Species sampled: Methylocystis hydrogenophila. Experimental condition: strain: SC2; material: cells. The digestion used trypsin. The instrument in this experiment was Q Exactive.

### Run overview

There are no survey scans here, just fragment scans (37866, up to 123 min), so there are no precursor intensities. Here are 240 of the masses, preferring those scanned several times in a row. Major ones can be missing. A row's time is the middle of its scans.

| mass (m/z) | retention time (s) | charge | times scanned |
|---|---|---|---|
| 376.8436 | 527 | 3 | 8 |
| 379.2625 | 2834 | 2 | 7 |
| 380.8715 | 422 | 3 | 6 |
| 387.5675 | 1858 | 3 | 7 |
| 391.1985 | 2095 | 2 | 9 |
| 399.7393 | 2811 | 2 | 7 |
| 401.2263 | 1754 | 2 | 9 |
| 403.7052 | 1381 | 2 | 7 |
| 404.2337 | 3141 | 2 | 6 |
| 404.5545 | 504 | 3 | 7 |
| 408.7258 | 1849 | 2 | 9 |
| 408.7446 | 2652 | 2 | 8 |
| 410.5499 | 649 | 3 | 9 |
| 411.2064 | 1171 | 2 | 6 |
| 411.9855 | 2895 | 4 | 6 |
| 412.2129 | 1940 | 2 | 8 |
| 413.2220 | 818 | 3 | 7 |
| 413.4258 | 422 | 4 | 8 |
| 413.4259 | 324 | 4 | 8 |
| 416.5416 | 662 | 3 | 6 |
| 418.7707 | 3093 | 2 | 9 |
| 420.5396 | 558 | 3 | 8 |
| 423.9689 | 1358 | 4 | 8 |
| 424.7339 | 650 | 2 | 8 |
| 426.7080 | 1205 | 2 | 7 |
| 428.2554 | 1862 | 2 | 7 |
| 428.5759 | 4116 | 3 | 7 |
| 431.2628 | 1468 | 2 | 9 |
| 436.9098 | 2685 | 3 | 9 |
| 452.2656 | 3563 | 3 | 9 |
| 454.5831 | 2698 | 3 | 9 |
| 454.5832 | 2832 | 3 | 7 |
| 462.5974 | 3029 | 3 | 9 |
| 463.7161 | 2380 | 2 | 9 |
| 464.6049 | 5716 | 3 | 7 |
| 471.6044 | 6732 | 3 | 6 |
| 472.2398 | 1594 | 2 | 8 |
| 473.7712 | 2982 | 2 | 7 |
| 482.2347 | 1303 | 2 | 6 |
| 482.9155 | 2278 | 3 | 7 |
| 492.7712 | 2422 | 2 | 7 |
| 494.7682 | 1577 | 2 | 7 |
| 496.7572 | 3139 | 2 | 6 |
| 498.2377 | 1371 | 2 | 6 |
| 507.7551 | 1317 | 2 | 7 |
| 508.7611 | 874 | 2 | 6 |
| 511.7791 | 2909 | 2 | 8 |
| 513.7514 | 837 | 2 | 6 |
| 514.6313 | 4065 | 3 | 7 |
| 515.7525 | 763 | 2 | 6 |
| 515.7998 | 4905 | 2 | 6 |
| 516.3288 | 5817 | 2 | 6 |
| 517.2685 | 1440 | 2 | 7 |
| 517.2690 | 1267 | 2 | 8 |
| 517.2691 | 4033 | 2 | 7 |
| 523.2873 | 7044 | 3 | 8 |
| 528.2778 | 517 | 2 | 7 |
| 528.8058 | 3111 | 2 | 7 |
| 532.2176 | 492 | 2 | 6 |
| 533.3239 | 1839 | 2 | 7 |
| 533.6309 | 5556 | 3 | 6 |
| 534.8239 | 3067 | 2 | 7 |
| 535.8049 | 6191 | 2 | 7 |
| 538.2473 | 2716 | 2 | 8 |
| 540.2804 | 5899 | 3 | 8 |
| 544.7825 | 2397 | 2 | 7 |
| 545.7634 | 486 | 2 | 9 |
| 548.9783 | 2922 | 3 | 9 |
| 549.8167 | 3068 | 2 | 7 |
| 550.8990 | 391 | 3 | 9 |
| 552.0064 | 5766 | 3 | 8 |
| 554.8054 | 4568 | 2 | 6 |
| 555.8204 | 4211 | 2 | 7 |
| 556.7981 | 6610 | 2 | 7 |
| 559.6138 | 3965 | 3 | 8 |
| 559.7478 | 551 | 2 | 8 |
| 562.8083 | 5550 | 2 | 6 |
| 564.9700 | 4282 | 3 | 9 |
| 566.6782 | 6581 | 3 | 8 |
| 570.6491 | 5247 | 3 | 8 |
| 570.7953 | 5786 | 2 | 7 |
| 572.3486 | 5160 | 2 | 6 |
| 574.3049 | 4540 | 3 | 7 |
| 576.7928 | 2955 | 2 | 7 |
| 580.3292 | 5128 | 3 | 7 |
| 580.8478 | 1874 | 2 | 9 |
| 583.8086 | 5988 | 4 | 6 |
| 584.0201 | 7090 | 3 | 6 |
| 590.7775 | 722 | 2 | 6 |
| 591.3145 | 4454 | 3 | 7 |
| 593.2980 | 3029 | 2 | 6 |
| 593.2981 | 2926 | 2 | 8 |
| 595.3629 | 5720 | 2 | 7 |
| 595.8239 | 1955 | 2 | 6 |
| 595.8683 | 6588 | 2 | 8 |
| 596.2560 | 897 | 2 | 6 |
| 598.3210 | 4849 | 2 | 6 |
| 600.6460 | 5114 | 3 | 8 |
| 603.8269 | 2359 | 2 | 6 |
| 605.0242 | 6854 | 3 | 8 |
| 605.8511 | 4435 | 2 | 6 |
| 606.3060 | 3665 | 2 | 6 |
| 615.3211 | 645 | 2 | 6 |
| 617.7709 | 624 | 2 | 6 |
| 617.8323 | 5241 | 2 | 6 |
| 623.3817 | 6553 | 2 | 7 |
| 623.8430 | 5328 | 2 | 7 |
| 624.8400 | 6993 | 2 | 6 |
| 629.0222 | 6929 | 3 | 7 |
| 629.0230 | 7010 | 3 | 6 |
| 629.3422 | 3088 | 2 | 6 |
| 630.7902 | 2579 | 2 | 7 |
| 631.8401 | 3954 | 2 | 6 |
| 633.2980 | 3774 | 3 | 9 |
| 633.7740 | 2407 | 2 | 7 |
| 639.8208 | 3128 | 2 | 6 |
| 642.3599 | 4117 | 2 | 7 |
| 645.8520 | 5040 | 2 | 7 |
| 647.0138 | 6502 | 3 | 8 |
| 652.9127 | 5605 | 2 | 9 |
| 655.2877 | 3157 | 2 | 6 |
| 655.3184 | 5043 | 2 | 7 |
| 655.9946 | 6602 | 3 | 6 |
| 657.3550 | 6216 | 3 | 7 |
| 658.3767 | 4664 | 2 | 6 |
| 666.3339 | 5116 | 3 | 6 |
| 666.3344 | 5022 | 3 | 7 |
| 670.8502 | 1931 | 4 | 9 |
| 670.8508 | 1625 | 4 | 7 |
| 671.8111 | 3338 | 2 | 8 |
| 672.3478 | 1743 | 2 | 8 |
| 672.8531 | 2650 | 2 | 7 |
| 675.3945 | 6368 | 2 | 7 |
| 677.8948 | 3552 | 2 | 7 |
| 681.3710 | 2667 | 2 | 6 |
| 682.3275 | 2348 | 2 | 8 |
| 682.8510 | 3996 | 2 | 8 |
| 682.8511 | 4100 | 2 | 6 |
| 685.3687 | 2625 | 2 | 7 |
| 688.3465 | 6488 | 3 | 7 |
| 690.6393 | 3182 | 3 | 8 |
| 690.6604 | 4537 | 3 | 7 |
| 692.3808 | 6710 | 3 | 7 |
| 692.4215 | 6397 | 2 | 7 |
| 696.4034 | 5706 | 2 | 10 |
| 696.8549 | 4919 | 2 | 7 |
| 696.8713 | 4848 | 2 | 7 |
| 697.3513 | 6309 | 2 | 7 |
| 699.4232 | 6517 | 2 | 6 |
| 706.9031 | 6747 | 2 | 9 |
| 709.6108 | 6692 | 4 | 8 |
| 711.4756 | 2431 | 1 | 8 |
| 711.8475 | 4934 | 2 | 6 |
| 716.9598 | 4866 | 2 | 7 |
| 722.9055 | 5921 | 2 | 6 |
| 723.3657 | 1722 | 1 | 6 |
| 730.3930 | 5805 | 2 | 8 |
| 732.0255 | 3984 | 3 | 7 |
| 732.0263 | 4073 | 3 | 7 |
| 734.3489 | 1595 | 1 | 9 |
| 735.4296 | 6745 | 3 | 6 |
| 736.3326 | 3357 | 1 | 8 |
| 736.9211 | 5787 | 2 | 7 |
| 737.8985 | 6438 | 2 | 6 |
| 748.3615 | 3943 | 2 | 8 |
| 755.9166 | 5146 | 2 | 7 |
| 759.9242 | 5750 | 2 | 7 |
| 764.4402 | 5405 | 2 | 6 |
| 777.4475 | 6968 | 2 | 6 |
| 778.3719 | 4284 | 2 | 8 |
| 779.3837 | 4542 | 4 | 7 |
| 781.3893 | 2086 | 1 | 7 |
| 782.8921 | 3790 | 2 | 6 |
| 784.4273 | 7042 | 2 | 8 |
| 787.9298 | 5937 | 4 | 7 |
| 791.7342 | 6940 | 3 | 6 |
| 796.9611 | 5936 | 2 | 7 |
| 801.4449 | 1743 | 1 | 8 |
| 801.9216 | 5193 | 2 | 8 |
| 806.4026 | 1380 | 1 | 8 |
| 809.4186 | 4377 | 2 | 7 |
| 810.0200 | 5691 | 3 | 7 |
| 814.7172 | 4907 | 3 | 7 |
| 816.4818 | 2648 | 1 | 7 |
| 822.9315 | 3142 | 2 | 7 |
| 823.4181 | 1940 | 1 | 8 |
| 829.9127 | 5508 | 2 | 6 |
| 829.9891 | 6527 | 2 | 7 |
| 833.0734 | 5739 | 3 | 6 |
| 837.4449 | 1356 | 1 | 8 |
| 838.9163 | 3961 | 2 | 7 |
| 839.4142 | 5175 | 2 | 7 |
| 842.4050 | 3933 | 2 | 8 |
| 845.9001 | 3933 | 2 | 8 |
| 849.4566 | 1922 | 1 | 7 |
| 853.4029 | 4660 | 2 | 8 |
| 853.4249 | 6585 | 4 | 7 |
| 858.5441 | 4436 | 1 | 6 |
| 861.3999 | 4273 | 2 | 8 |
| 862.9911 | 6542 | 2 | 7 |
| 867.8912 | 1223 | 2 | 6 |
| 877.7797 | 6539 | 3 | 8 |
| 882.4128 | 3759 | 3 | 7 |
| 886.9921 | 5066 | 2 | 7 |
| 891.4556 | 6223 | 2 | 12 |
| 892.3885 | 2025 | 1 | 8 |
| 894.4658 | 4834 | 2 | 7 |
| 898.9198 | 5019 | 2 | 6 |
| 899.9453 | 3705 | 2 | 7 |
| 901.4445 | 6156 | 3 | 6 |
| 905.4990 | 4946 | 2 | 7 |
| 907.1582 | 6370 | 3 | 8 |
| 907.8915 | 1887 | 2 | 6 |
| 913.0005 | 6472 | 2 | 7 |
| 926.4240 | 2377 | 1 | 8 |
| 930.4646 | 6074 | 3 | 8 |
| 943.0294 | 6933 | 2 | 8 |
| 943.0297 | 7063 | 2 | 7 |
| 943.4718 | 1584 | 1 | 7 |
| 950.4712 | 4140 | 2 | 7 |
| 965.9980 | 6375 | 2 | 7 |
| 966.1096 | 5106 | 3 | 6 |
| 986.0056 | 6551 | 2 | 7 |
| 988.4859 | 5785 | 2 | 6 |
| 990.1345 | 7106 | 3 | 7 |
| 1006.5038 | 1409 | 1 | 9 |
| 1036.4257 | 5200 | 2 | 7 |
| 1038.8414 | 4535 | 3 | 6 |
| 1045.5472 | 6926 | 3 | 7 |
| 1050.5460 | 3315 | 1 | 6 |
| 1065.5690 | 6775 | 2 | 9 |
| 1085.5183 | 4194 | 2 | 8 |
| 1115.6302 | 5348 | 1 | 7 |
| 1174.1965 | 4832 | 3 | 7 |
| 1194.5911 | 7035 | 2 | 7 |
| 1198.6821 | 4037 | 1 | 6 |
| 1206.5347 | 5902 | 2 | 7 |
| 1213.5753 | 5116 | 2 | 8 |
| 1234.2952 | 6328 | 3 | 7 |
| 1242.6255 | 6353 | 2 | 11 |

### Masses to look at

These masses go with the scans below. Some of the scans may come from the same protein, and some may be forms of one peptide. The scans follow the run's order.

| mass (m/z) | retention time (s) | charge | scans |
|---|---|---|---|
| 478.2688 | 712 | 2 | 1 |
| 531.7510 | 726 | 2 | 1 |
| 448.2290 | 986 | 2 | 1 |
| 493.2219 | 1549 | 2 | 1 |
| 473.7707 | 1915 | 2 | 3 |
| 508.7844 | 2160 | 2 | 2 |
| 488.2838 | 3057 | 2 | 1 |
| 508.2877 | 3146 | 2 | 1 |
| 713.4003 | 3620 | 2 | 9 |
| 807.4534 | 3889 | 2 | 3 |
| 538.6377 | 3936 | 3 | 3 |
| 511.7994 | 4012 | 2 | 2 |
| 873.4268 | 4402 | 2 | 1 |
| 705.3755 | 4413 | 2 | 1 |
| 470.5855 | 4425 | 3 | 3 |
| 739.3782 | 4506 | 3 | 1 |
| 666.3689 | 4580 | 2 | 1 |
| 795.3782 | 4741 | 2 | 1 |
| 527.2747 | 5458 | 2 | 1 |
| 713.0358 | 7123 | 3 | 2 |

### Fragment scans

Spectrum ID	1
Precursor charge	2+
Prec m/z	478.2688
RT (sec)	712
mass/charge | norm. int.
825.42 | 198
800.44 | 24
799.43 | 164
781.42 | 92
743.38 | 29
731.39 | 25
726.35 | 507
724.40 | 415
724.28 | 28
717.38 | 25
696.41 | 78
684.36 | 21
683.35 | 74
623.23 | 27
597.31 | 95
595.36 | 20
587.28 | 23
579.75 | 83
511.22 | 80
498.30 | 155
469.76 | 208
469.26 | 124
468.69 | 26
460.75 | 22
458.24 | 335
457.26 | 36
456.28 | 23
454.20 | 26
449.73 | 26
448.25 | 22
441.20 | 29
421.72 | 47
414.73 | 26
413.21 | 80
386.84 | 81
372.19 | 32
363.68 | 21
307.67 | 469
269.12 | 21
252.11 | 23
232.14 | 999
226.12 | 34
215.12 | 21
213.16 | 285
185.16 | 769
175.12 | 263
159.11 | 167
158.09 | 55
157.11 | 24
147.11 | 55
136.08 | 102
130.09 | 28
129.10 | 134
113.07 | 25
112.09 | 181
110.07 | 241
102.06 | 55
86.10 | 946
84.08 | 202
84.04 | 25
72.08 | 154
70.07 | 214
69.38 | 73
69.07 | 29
Proposed peptides:
- IVERPEGR (firm)
Protein: Formylmethanofuran dehydrogenase subunit A (EHO51_19140, A0A3G8MBG9, Methylocystis rosea)
Fragment ions: 70.07 imm(P), 72.08 imm(V), 84.04 imm(E-H2O), 86.10 imm(L/I), 102.06 imm(E), 112.09 imm(R-NH3), 157.11 y1-H2O+, 158.09 y1-NH3+, 175.12 y1+, 185.16 a2+, 213.16 b2+, 215.12 y2-NH3+, 232.14 y2+, 307.67 y5++, 363.68 y6-NH3++, 372.19 y6++, 413.21 y7-NH3++, 421.72 y7++, 441.20 y4-NH3+, 458.24 y4+, 469.26 p-H2O++, 469.76 p-NH3++, 498.30 b4+, 595.36 b5+, 597.31 y5-NH3+, 696.41 a6+, 724.40 b6+, 726.35 y6-NH3+, 743.38 y6+, 781.42 b7+, 825.42 y7-NH3+

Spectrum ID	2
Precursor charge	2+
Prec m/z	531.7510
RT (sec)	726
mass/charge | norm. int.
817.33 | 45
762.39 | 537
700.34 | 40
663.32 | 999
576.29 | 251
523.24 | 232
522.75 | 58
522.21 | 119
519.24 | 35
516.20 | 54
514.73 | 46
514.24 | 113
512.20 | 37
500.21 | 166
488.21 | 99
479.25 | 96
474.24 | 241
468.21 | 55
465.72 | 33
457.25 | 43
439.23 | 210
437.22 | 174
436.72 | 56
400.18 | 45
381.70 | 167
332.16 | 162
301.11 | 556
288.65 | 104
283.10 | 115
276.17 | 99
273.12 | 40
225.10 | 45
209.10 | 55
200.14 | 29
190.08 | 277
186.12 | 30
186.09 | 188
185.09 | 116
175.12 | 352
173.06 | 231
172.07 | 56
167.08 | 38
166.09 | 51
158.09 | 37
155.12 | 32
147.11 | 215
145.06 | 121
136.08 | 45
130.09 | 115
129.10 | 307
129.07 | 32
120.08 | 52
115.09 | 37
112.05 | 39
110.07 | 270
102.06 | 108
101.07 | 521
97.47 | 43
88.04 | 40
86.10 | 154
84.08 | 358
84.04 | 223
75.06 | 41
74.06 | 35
Proposed peptides:
- DGQVSHYTR (firm)
Protein: Formylmethanofuran dehydrogenase subunit A (EHO51_19140, A0A3G8MBG9, Methylocystis rosea)
Fragment ions: 74.06 imm(T), 84.04 imm(Q-NH3), 88.04 a1+, 101.07 imm(Q), 110.07 imm(H), 136.08 imm(Y), 145.06 a2+, 158.09 y1-NH3+, 173.06 b2+, 175.12 y1+, 186.09 int GQ, 225.10 int SH, 273.12 a3+, 276.17 y2+, 283.10 b3-H2O+, 288.65 y4++, 301.11 b3+, 332.16 y5++, 381.70 y6++, 400.18 b4+, 436.72 y7-H2O++, 437.22 y7-NH3++, 439.23 y3+, 465.72 y8-NH3++, 474.24 y8++, 522.75 p-H2O++, 523.24 p-NH3++, 576.29 y4+, 663.32 y5+, 762.39 y6+

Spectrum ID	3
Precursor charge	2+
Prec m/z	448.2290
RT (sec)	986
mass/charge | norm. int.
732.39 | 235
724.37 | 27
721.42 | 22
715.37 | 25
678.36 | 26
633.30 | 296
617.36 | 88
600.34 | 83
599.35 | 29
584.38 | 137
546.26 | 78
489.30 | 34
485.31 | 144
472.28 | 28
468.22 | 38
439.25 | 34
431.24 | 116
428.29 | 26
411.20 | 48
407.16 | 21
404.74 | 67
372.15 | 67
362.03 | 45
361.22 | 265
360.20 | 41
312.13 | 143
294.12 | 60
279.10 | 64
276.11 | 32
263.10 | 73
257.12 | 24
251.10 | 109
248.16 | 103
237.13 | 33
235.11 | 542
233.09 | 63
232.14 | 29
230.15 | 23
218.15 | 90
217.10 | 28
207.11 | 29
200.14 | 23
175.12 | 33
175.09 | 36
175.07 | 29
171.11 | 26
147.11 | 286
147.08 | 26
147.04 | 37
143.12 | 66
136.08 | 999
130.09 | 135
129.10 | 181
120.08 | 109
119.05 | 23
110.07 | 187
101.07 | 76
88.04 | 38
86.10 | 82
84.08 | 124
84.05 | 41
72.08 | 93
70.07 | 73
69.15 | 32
Proposed peptides:
- YDQQITK (firm)
Protein: a variant or close relative of Formylmethanofuran dehydrogenase subunit A (EHO51_19140, A0A3G8MBG9, Methylocystis rosea)
Fragment ions: 84.05 imm(Q-NH3), 84.08 imm(K-NH3), 86.10 imm(L/I), 88.04 imm(D), 101.07 imm(Q), 129.10 y1-H2O+, 130.09 y1-NH3+, 136.08 imm(Y), 147.11 y1+, 230.15 y2-H2O+, 248.16 y2+, 251.10 a2+, 279.10 b2+, 372.15 int DQQ, 407.16 b3+, 472.28 y4-NH3+, 489.30 y4+, 599.35 y5-H2O+, 600.34 y5-NH3+, 617.36 y5+, 715.37 y6-NH3+, 732.39 y6+

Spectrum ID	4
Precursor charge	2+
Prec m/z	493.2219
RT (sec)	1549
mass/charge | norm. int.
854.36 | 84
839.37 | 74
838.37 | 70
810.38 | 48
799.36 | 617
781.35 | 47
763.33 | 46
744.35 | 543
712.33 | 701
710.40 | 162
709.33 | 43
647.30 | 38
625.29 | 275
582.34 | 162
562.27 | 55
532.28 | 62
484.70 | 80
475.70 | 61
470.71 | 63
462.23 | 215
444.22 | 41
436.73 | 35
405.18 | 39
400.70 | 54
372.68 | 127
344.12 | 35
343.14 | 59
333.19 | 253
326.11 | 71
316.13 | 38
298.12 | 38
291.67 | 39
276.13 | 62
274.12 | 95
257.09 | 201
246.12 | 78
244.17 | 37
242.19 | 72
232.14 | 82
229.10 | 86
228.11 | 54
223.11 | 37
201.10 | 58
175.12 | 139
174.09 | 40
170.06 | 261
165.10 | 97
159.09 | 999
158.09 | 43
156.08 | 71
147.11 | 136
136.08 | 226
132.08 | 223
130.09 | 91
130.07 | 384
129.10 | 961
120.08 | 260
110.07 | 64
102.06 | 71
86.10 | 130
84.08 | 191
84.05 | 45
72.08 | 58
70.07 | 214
Proposed peptides:
- WSSYETGR (firm)
Protein: Formylmethanofuran dehydrogenase subunit A (EHO51_19140, A0A3G8MBG9, Methylocystis rosea)
Fragment ions: 84.05 imm(E-H2O), 102.06 imm(E), 136.08 imm(Y), 158.09 y1-NH3+, 159.09 imm(W), 175.12 y1+, 223.11 y4-NH3++, 232.14 y2+, 246.12 a2+, 274.12 b2+, 333.19 y3+, 343.14 b3-H2O+, 444.22 y4-H2O+, 462.23 y4+, 625.29 y5+, 712.33 y6+, 781.35 y7-H2O+, 799.36 y7+

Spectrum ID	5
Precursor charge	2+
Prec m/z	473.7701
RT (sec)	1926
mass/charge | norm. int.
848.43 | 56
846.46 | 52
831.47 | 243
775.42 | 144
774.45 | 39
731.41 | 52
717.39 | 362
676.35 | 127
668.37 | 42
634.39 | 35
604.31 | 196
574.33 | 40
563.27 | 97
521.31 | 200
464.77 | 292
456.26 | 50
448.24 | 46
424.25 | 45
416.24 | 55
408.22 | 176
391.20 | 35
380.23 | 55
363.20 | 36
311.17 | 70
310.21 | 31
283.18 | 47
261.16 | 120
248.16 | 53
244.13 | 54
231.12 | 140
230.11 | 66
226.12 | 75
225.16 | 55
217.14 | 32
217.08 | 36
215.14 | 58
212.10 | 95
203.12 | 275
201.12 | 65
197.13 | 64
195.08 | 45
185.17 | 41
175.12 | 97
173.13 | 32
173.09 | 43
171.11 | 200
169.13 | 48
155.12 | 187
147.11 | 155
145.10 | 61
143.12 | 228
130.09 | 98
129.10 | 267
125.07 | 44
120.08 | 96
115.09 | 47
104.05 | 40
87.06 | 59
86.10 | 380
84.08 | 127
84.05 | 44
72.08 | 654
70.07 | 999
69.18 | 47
Proposed peptides:
- VAVIDAETK at M+1 (good)
- PNTILFNK (speculative)
Different peptides fit this precursor.
Protein: YVTN family beta-propeller repeat protein (F7D13_14915, A0ABX6EL31, Methylocystis rosea)
Fragment ions for the leading candidate: 72.08 imm(V), 84.05 imm(E-H2O), 84.08 imm(K-NH3), 86.10 imm(L/I), 129.10 y1-H2O+, 130.09 y1-NH3+, 143.12 a2+, 147.11 y1+, 171.11 b2+, 248.16 y2+, 448.24 y4+, 563.27 y5+, 676.35 y6+, 775.42 y7+, 846.46 y8+

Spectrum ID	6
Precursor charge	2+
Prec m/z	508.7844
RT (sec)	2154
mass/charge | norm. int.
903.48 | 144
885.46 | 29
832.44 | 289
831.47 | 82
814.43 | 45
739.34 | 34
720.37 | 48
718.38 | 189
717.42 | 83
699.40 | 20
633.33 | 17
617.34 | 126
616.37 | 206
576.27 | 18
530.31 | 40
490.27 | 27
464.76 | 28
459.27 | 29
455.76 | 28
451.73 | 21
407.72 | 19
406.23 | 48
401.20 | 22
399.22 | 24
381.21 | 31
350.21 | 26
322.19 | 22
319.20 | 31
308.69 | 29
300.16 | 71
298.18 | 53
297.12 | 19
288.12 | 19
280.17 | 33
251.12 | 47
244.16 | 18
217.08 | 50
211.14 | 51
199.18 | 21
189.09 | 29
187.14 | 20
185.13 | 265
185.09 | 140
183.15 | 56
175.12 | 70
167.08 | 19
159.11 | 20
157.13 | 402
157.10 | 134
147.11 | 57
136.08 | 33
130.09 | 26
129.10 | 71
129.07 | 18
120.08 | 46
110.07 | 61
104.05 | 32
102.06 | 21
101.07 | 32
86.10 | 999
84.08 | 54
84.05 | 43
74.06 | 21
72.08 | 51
Proposed peptides:
- LADTPLSTAK (firm)
Protein: Formylmethanofuran dehydrogenase subunit A (EHO51_19140, A0A3G8MBG9, Methylocystis rosea)
Fragment ions: 74.06 imm(T), 84.08 imm(K-NH3), 86.10 imm(L/I), 129.10 y1-H2O+, 130.09 y1-NH3+, 147.11 y1+, 157.13 a2+, 183.15 int PL-CO, 185.13 b2+, 189.09 int ST, 211.14 int PL, 217.08 int DT, 280.17 int PLS-H2O, 298.18 int PLS, 300.16 b3+, 308.69 y6++, 319.20 y3+, 350.21 y7-H2O++, 399.22 int TPLS, 401.20 b4+, 406.23 y4+, 407.72 y8-H2O++, 616.37 y6+, 699.40 y7-H2O+, 717.42 y7+, 814.43 y8-H2O+, 832.44 y8+, 885.46 y9-H2O+, 903.48 y9+

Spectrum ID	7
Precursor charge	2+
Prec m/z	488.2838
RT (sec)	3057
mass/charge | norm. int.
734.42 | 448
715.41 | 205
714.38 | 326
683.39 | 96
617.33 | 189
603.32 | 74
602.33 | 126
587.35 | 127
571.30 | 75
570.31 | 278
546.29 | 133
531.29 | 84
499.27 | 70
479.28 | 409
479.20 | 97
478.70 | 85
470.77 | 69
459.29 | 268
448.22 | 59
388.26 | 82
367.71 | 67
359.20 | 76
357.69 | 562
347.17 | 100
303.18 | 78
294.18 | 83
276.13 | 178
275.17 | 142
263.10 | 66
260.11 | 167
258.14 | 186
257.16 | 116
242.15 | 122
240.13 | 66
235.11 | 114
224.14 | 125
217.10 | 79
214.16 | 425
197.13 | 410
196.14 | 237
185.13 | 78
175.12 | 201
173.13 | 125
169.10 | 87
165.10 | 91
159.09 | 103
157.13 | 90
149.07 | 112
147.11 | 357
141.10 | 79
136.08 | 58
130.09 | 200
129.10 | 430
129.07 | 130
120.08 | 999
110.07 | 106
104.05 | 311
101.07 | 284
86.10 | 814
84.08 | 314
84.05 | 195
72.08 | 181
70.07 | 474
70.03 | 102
Proposed peptides:
- QIFQALQK (firm)
Protein: Formylmethanofuran dehydrogenase subunit A (EHO51_19140, A0A3G8MBG9, Methylocystis rosea)
Fragment ions: 84.05 imm(Q-NH3), 84.08 imm(K-NH3), 86.10 imm(L/I), 101.07 a1+, 120.08 imm(F), 129.10 y1-H2O+, 130.09 y1-NH3+, 147.11 y1+, 157.13 int AL-CO, 185.13 int AL, 214.16 a2+, 224.14 b2-H2O+, 242.15 b2+, 257.16 y2-H2O+, 258.14 y2-NH3+, 275.17 y2+, 276.13 int FQ, 294.18 y5++, 347.17 int FQA, 359.20 y6-NH3++, 367.71 y6++, 388.26 y3+, 459.29 y4+, 479.28 p-H2O++, 499.27 b4-H2O+, 587.35 y5+, 683.39 b6-H2O+, 734.42 y6+
Probably co-isolated: MQLALDAGR (2+), giving 175.12 y1+, 260.11 b2+, 303.18 y3+, 531.29 y5+, 602.33 y6+, 715.41 y7+

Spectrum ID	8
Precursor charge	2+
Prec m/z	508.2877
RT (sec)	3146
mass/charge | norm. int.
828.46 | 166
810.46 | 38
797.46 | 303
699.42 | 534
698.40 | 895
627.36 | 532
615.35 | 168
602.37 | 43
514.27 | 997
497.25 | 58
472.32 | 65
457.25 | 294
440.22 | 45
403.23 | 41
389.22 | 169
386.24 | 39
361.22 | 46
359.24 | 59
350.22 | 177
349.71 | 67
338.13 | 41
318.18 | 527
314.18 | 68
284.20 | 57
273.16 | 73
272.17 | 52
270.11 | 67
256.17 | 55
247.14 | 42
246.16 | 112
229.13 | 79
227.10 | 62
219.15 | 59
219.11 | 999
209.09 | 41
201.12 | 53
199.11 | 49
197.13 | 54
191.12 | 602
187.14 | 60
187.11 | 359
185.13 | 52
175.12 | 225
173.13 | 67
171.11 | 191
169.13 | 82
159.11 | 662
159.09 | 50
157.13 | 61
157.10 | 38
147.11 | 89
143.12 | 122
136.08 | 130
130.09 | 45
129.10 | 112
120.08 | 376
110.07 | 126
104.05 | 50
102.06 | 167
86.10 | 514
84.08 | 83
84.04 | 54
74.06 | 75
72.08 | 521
Proposed peptides:
- AFVALGPANR (firm)
Protein: YVTN family beta-propeller repeat protein (F7D13_14915, A0ABX6EL31, Methylocystis rosea)
Fragment ions: 72.08 imm(V), 86.10 imm(L/I), 120.08 imm(F), 143.12 int VA-CO, 157.13 int AL-CO, 171.11 int VA, 175.12 y1+, 185.13 int AL, 191.12 a2+, 219.11 b2+, 284.20 int VAL, 314.18 y6++, 318.18 b3+, 361.22 a4+, 389.22 b4+, 440.22 y4-NH3+, 457.25 y4+, 497.25 y5-NH3+, 514.27 y5+, 627.36 y6+, 698.40 y7+, 797.46 y8+

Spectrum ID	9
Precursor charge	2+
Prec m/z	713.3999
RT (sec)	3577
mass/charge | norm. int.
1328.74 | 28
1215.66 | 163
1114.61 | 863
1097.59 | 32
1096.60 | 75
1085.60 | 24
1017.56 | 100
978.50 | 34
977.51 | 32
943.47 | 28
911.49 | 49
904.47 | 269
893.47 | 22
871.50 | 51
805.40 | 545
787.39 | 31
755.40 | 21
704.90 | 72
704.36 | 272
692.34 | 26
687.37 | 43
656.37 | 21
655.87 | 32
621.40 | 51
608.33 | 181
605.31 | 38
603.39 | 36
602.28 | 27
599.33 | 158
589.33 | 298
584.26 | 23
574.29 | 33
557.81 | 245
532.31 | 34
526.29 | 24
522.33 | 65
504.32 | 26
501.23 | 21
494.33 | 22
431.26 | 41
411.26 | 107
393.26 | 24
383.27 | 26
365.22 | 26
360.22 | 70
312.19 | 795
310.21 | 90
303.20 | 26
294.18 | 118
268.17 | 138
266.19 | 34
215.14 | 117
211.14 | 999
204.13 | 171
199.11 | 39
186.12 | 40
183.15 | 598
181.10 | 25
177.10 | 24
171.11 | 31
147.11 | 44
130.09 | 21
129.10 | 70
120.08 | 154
Proposed peptides: no confident match

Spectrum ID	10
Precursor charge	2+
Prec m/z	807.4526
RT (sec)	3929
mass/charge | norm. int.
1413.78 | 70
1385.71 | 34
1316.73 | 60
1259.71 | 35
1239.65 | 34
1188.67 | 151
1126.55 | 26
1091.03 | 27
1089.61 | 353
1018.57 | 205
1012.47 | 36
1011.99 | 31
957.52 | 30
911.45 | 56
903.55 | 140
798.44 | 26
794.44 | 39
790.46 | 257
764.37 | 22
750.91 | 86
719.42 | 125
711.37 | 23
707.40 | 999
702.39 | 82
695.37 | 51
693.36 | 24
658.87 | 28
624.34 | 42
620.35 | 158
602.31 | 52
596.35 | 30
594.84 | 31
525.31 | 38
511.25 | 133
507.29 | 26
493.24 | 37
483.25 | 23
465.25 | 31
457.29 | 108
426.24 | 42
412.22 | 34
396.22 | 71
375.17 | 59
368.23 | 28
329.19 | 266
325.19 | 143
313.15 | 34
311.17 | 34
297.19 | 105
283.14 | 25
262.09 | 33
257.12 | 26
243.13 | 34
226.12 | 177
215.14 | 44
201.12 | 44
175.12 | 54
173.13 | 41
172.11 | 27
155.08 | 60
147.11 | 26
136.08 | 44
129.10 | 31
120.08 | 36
Proposed peptides:
- LSPGAVADIAVYKPGR (firm)
Protein: a variant or close relative of Formylmethanofuran dehydrogenase subunit A (EHO51_19140, A0A3G8MBG9, Methylocystis rosea)
Fragment ions: 136.08 imm(Y), 155.08 int PG, 173.13 a2+, 175.12 y1+, 201.12 b2+, 226.12 int PGA, 313.15 int SPGA, 325.19 int PGAV, 329.19 y3+, 396.22 int PGAVA, 426.24 b5+, 457.29 y4+, 507.29 b6-H2O+, 511.25 int PGAVAD, 525.31 b6+, 594.84 y11++, 596.35 b7+, 620.35 y5+, 658.87 y13++, 693.36 b8-H2O+, 702.39 y6-NH3+, 707.40 y14++, 711.37 b8+, 719.42 y6+, 750.91 y15++, 790.46 y7+, 798.44 p-H2O++, 903.55 y8+, 1018.57 y9+, 1089.61 y10+, 1188.67 y11+, 1259.71 y12+, 1316.73 y13+, 1413.78 y14+

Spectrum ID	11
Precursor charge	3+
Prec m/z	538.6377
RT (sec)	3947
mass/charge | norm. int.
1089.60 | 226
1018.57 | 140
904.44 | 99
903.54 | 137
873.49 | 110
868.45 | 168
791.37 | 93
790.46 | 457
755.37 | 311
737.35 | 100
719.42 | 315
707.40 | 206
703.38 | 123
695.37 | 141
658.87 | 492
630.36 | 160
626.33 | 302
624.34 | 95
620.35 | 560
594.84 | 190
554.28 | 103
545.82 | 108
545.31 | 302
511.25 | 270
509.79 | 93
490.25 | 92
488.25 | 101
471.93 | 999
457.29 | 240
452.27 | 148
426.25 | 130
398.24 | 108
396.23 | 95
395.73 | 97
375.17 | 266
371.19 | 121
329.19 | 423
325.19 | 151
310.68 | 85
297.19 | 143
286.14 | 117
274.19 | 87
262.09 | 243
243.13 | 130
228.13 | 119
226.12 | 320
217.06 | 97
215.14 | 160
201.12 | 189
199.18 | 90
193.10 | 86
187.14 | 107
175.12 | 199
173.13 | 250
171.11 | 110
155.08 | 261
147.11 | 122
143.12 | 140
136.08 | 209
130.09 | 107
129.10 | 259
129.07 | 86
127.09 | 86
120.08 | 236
The same neutral mass as scan 10, in a different charge state and at about the same time. Recurring here: scan 10's y6+, y7+, y8+, y9+, y10+, y11++, y13++ and y14++.
Proposed peptides:
- LSPGAVADIAVYKPGR (firm)
Protein: a variant or close relative of Formylmethanofuran dehydrogenase subunit A (EHO51_19140, A0A3G8MBG9, Methylocystis rosea)
Fragment ions: 127.09 int PG-CO, 129.07 int GA, 136.08 imm(Y), 143.12 int AV-CO, 155.08 int PG, 171.11 int AV, 173.13 a2+, 175.12 y1+, 201.12 b2+, 226.12 int PGA, 228.13 int GAV, 286.14 int VAD, 310.68 y5++, 325.19 int PGAV, 329.19 y3+, 371.19 int ADIA, 395.73 y7++, 396.23 int PGAVA, 452.27 y8++, 457.29 y4+, 471.93 y14+++, 509.79 y9++, 511.25 int PGAVAD, 545.31 y10++, 594.84 y11++, 620.35 y5+, 630.36 y12++, 658.87 y13++, 707.40 y14++, 719.42 y6+, 790.46 y7+, 903.54 y8+, 1018.57 y9+, 1089.60 y10+

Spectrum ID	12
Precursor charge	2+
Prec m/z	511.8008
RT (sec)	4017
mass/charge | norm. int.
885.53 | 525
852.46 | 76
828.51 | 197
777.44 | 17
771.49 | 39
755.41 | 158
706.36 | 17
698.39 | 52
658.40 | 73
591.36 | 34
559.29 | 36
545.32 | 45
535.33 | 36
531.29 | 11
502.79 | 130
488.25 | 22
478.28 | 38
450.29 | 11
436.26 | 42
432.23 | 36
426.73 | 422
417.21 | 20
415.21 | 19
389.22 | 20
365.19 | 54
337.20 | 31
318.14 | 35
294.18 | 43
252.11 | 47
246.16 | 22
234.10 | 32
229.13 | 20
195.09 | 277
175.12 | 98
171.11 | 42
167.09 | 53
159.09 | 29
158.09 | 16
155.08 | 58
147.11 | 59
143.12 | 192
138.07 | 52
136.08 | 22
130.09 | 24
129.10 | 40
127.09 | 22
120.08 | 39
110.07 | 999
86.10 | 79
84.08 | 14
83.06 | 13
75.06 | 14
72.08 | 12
Proposed peptides:
- HGGLLLWAR (good)
Protein: DUF1269 domain-containing protein (EHO51_04185, A0A3G8M2U8, Methylocystis rosea)
Fragment ions: 86.10 imm(L/I), 110.07 imm(H), 143.12 int GL-CO, 158.09 y1-NH3+, 159.09 imm(W), 167.09 a2+, 171.11 int GL, 175.12 y1+, 195.09 b2+, 229.13 y2-NH3+, 234.10 b3-H2O+, 246.16 y2+, 252.11 b3+, 389.22 b7++, 415.21 y3-NH3+, 432.23 y3+, 478.28 b5+, 502.79 p-H2O++, 545.32 y4+, 591.36 b6+, 658.40 y5+, 771.49 y6+, 777.44 b7+, 828.51 y7+, 885.53 y8+

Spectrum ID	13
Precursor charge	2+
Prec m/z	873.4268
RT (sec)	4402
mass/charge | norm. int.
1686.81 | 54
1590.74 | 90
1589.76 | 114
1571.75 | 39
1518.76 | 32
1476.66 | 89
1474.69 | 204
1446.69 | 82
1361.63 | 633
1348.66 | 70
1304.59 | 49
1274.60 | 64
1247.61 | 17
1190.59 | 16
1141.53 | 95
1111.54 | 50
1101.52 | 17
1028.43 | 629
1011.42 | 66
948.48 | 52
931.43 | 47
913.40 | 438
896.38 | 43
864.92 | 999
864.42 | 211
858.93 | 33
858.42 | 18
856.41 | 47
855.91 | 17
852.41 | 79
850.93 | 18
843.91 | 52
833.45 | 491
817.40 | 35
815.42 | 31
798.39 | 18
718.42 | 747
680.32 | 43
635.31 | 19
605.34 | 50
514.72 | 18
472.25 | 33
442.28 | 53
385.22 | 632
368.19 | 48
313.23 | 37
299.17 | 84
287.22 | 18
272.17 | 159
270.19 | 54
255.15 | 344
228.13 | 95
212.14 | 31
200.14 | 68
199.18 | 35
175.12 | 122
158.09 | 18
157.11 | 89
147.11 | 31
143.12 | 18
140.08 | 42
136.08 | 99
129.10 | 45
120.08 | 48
Proposed peptides:
- RLDSYYDDLYGLPR (firm)
Protein: Formylmethanofuran dehydrogenase subunit A (EHO51_19140, A0A3G8MBG9, Methylocystis rosea)
Fragment ions: 136.08 imm(Y), 157.11 y1-H2O+, 158.09 y1-NH3+, 175.12 y1+, 255.15 y2-NH3+, 270.19 b2+, 272.17 y2+, 368.19 b3-NH3+, 385.22 b3+, 442.28 y4+, 472.25 b4+, 514.72 b8++, 605.34 y5+, 635.31 b5+, 718.42 y6+, 833.45 y7+, 864.42 p-H2O++, 864.92 p-NH3++, 896.38 b7-NH3+, 913.40 b7+, 948.48 y8+, 1011.42 b8-NH3+, 1028.43 b8+, 1111.54 y9+, 1141.53 b9+, 1274.60 y10+, 1304.59 b10+, 1361.63 y11+, 1446.69 a12+, 1474.69 b12+, 1476.66 y12+, 1571.75 b13+, 1589.76 y13+

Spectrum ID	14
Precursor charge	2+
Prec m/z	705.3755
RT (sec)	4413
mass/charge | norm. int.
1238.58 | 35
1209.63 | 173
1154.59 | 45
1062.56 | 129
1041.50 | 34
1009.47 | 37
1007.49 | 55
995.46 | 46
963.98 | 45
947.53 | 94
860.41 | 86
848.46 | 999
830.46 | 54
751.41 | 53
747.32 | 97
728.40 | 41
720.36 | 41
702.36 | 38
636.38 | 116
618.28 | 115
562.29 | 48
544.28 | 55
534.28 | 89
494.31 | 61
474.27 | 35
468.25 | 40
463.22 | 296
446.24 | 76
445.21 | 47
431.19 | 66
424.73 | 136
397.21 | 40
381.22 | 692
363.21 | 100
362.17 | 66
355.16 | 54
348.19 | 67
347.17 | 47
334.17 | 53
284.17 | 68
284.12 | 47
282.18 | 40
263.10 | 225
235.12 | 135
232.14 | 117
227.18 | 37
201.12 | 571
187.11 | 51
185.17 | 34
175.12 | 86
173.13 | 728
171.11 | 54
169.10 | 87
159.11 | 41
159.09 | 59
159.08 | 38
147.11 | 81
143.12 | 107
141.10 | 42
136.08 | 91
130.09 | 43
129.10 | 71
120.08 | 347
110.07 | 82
Proposed peptides:
- SIFDVPDAALPHK (firm)
Protein: a variant or close relative of Formylmethanofuran dehydrogenase subunit A (EHO51_19140, A0A3G8MBG9, Methylocystis rosea)
Fragment ions: 110.07 imm(H), 120.08 imm(F), 129.10 y1-H2O+, 130.09 y1-NH3+, 147.11 y1+, 173.13 a2+, 201.12 b2+, 235.12 int PH, 263.10 int FD, 282.18 int ALP, 284.12 int PDA, 284.17 y2+, 348.19 b3+, 355.16 int PDAA, 362.17 int FDV, 363.21 y3-H2O+, 381.22 y3+, 424.73 y8++, 445.21 b4-H2O+, 463.22 b4+, 468.25 int PDAAL, 474.27 y9++, 494.31 y4+, 544.28 b5-H2O+, 562.29 b5+, 636.38 y6+, 751.41 y7+, 830.46 y8-H2O+, 848.46 y8+, 947.53 y9+, 1062.56 y10+, 1209.63 y11+
Probably co-isolated: VSTQWRPGELVLEGDVDGR (3+), giving 175.12 y1+, 187.11 b2+, 232.14 y2+, 347.17 y3+, 446.24 y4+, 618.28 y6+, 747.32 y7+, 860.41 y8+, 1154.59 b10+

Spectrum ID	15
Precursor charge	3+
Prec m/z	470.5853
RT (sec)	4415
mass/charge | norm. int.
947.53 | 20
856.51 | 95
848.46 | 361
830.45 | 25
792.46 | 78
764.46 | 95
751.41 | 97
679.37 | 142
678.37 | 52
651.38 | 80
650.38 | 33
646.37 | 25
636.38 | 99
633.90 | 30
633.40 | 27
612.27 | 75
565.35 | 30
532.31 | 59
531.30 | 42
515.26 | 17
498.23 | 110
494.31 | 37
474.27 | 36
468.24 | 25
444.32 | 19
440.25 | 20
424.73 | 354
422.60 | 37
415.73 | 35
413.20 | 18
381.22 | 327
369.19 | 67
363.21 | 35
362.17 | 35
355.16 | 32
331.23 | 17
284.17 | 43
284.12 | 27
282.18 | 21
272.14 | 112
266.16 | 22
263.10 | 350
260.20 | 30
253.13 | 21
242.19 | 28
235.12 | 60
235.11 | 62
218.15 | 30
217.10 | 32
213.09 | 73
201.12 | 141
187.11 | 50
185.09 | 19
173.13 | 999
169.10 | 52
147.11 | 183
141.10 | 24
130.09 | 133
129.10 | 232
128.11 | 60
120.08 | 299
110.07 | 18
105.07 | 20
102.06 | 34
Same neutral mass as scan 14, in a different charge state and at about the same time. The peaks in common include scan 14's y3+, y4+, y6+, y7+, y8+, y8++, y9+ and y9++.
Proposed peptides:
- SIFDVPDAALPHK (firm)
Protein: a variant or close relative of Formylmethanofuran dehydrogenase subunit A (EHO51_19140, A0A3G8MBG9, Methylocystis rosea)
Fragment ions: 110.07 imm(H), 120.08 imm(F), 129.10 y1-H2O+, 130.09 y1-NH3+, 147.11 y1+, 173.13 a2+, 185.09 int PD-CO, 201.12 b2+, 213.09 int PD, 235.11 int FD-CO, 235.12 int PH, 263.10 int FD, 266.16 y2-H2O+, 282.18 int ALP, 284.12 int PDA, 284.17 y2+, 355.16 int PDAA, 362.17 int FDV, 363.21 y3-H2O+, 381.22 y3+, 415.73 y8-H2O++, 424.73 y8++, 468.24 int PDAAL, 474.27 y9++, 494.31 y4+, 636.38 y6+, 751.41 y7+, 830.45 y8-H2O+, 848.46 y8+, 947.53 y9+

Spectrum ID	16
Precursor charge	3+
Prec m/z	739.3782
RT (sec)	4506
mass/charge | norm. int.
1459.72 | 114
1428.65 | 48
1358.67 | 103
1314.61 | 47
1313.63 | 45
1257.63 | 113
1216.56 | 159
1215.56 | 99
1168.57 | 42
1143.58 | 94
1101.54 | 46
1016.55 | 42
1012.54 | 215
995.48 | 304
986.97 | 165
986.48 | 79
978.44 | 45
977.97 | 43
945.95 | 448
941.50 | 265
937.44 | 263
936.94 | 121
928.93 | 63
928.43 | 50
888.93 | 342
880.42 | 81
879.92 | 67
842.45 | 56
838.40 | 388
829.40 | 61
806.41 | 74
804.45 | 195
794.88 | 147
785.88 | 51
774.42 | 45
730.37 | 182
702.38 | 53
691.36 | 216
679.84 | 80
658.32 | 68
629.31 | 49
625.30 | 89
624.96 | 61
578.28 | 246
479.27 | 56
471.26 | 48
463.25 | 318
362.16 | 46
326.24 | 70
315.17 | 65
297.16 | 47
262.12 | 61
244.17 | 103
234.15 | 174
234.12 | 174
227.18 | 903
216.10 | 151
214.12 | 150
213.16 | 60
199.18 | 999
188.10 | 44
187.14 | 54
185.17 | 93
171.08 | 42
Proposed peptides:
- LLVNTSETTNMAHLIDTQSK (firm)
Protein: YVTN family beta-propeller repeat protein (F7D13_14915, A0ABX6EL31, Methylocystis rosea)
Fragment ions: 185.17 int LV-CO, 188.10 int NT-CO, 199.18 a2+, 213.16 int LV, 214.12 int VN, 216.10 int NT, 227.18 b2+, 234.15 y2+, 297.16 int VNT-H2O, 315.17 int VNT, 326.24 b3+, 463.25 y4+, 471.26 y8++, 578.28 y5+, 629.31 y11++, 679.84 y12++, 691.36 y6+, 730.37 y13++, 785.88 y14-H2O++, 794.88 y14++, 804.45 y7+, 829.40 y15-H2O++, 838.40 y15++, 879.92 y16-H2O++, 880.42 y16-NH3++, 888.93 y16++, 936.94 y17-H2O++, 937.44 y17-NH3++, 941.50 y8+, 945.95 y17++, 986.48 y18-H2O++, 986.97 y18-NH3++, 995.48 y18++, 1012.54 y9+, 1143.58 y10+, 1257.63 y11+, 1358.67 y12+, 1459.72 y13+

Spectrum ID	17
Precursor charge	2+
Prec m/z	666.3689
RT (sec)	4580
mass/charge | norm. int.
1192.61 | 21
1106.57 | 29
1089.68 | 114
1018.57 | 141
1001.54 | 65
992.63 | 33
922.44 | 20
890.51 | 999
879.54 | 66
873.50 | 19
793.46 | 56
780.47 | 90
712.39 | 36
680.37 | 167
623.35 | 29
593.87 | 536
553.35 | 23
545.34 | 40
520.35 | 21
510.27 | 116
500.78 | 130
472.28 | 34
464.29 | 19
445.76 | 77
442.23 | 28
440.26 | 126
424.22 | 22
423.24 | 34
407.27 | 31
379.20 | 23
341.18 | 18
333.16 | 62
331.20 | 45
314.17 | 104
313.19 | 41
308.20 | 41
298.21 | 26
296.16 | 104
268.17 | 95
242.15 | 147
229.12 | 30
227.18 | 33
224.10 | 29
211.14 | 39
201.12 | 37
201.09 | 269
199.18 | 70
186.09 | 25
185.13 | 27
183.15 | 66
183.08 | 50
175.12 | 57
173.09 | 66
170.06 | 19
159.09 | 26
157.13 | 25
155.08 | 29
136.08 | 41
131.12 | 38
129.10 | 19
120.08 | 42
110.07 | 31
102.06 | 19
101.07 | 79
Proposed peptides:
- EAIQPIGISFTR (firm)
Protein: YVTN family beta-propeller repeat protein (F7D13_14915, A0ABX6EL31, Methylocystis rosea)
Fragment ions: 101.07 imm(Q), 102.06 a1+, 120.08 imm(F), 157.13 int AI-CO, 173.09 a2+, 175.12 y1+, 183.08 b2-H2O+, 183.15 int PI-CO, 185.13 int AI, 201.09 b2+, 201.12 int IS, 211.14 int PI, 242.15 int IQ, 268.17 int PIG, 296.16 b3-H2O+, 313.19 int AIQ, 314.17 b3+, 423.24 y3+, 424.22 b4-H2O+, 442.23 b4+, 445.76 y8++, 500.78 y9-H2O++, 510.27 y4+, 623.35 y5+, 680.37 y6+, 793.46 y7+, 890.51 y8+, 1001.54 y9-NH3+, 1018.57 y9+

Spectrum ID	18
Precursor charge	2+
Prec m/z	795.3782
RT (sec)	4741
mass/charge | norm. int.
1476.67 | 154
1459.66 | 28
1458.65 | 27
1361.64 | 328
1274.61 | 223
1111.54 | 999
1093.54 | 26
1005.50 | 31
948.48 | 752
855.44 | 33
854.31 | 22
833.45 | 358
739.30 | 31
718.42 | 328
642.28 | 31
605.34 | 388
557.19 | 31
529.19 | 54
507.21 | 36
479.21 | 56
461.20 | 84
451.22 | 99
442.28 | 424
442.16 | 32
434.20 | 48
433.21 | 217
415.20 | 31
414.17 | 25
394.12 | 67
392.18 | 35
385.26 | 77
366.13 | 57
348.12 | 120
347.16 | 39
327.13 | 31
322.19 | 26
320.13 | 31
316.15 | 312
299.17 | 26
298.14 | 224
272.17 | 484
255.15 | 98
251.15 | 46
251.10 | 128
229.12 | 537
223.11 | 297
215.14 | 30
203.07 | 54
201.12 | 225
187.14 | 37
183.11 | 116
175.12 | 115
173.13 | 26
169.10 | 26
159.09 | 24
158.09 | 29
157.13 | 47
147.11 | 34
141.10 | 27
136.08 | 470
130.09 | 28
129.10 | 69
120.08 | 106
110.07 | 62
Against scan 13, this peptide measures about 156.10 Da lighter. Shared peaks include that scan's y5+, y6+, y7+, y8+, y9+, y10+, y11+ and y12+. Moved by the same mass: that scan's b3+ to 229.12 (b2+ here), b4+ to 316.15 (b3+ here), b5+ to 479.21 (b4+ here).
Proposed peptides:
- LDSYYDDLYGLPR (firm)
Protein: Formylmethanofuran dehydrogenase subunit A (EHO51_19140, A0A3G8MBG9, Methylocystis rosea)
Fragment ions: 136.08 imm(Y), 158.09 y1-NH3+, 175.12 y1+, 201.12 a2+, 203.07 int DS, 223.11 int SY-CO, 229.12 b2+, 251.10 int SY, 255.15 y2-NH3+, 272.17 y2+, 298.14 b3-H2O+, 316.15 b3+, 327.13 int YY, 348.12 int DSY-H2O, 366.13 int DSY, 385.26 y3+, 392.18 int DLY, 394.12 int YDD, 414.17 int SYY, 442.16 int YYD, 442.28 y4+, 451.22 a4+, 461.20 b4-H2O+, 479.21 b4+, 507.21 int YDDL, 529.19 int DSYY, 557.19 int YYDD, 605.34 y5+, 642.28 b5+, 718.42 y6+, 833.45 y7+, 854.31 b7-H2O+, 948.48 y8+, 1093.54 y9-H2O+, 1111.54 y9+, 1274.61 y10+, 1361.64 y11+, 1458.65 y12-H2O+, 1459.66 y12-H2O+ isotope, 1476.67 y12+

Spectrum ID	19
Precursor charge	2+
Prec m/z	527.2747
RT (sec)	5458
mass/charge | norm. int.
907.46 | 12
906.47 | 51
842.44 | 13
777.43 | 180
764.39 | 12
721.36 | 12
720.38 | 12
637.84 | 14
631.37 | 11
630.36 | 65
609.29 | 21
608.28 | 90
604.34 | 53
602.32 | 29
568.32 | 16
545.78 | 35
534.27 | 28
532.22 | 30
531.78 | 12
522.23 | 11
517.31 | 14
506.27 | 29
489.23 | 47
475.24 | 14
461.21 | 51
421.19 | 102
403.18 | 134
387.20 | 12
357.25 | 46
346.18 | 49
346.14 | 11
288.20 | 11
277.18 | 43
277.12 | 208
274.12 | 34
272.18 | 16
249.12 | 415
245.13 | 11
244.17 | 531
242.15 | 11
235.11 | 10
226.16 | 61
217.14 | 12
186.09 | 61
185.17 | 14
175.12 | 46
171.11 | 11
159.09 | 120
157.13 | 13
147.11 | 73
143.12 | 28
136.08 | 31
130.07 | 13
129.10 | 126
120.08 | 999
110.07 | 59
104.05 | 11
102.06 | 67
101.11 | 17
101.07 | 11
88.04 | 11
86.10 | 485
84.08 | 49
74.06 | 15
Proposed peptides:
- FEFSWIPK (firm)
Protein: N-methyl-D-aspartate receptor NMDAR2C subunit (EHO51_01135, A0A3G8M376, Methylocystis rosea)
Fragment ions: 84.08 imm(K-NH3), 86.10 imm(L/I), 101.11 imm(K), 102.06 imm(E), 120.08 imm(F), 129.10 y1-H2O+, 147.11 y1+, 159.09 imm(W), 226.16 y2-H2O+, 235.11 int FS, 244.17 y2+, 249.12 a2+, 274.12 int SW, 277.12 b2+, 357.25 y3+, 387.20 int SWI, 403.18 int FSW-H2O, 421.19 int FSW, 534.27 int FSWI, 630.36 y5+, 777.43 y6+, 906.47 y7+

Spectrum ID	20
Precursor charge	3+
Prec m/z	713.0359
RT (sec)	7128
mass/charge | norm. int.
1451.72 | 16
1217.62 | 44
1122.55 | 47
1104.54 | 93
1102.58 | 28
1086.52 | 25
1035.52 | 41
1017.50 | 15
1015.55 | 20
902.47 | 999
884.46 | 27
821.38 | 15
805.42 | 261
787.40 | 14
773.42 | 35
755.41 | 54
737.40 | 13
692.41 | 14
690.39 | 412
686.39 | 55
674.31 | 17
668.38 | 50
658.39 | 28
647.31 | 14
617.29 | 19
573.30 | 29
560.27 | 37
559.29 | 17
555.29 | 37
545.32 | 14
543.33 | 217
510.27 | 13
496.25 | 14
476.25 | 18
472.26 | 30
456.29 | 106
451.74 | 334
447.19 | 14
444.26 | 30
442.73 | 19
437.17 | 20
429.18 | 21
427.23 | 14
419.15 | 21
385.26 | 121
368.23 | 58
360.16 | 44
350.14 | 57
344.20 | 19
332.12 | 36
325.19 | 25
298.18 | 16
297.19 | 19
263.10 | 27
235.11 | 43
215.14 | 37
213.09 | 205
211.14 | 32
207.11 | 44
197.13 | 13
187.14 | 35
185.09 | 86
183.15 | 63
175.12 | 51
Proposed peptides: unidentified

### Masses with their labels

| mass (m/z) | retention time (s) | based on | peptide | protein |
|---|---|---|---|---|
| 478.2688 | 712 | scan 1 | IVERPEGR | Formylmethanofuran dehydrogenase subunit A (A0A3G8MBG9) |
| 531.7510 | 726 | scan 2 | DGQVSHYTR | Formylmethanofuran dehydrogenase subunit A (A0A3G8MBG9) |
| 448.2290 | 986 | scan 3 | YDQQITK | a variant or close relative of Formylmethanofuran dehydrogenase subunit A (A0A3G8MBG9) |
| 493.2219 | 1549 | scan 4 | WSSYETGR | Formylmethanofuran dehydrogenase subunit A (A0A3G8MBG9) |
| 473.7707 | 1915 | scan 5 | VAVIDAETK at M+1 | YVTN family beta-propeller repeat protein (A0ABX6EL31) |
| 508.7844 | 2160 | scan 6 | LADTPLSTAK | Formylmethanofuran dehydrogenase subunit A (A0A3G8MBG9) |
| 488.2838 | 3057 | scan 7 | QIFQALQK | Formylmethanofuran dehydrogenase subunit A (A0A3G8MBG9) |
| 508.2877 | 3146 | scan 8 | AFVALGPANR | YVTN family beta-propeller repeat protein (A0ABX6EL31) |
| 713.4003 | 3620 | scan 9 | unlabelled | - |
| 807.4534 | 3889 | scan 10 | LSPGAVADIAVYKPGR | a variant or close relative of Formylmethanofuran dehydrogenase subunit A (A0A3G8MBG9) |
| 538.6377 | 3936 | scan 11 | LSPGAVADIAVYKPGR | a variant or close relative of Formylmethanofuran dehydrogenase subunit A (A0A3G8MBG9) |
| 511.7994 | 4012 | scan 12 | HGGLLLWAR | DUF1269 domain-containing protein (A0A3G8M2U8) |
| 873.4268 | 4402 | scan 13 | RLDSYYDDLYGLPR | Formylmethanofuran dehydrogenase subunit A (A0A3G8MBG9) |
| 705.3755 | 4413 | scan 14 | SIFDVPDAALPHK | a variant or close relative of Formylmethanofuran dehydrogenase subunit A (A0A3G8MBG9) |
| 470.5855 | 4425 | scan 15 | SIFDVPDAALPHK | a variant or close relative of Formylmethanofuran dehydrogenase subunit A (A0A3G8MBG9) |
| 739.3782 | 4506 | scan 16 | LLVNTSETTNMAHLIDTQSK | YVTN family beta-propeller repeat protein (A0ABX6EL31) |
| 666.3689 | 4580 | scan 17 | EAIQPIGISFTR | YVTN family beta-propeller repeat protein (A0ABX6EL31) |
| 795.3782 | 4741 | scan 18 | LDSYYDDLYGLPR | Formylmethanofuran dehydrogenase subunit A (A0A3G8MBG9) |
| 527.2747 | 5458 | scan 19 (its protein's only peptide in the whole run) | FEFSWIPK | N-methyl-D-aspartate receptor NMDAR2C subunit (A0A3G8M376) (rests on one peptide) |
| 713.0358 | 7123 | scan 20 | unlabelled | - |

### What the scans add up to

- Scans 1, 2, 3, 4, 6, 7, 10, 11, 13, 14, 15 and 18: 10 peptides of Formylmethanofuran dehydrogenase subunit A (EHO51_19140, A0A3G8MBG9, Methylocystis rosea) or of its close relatives.
- Scans 5, 8, 16 and 17: 4 peptides of YVTN family beta-propeller repeat protein (F7D13_14915, A0ABX6EL31, Methylocystis rosea). These scans cover residues 144-163, 221-232 and 237-255 of its 317 residues.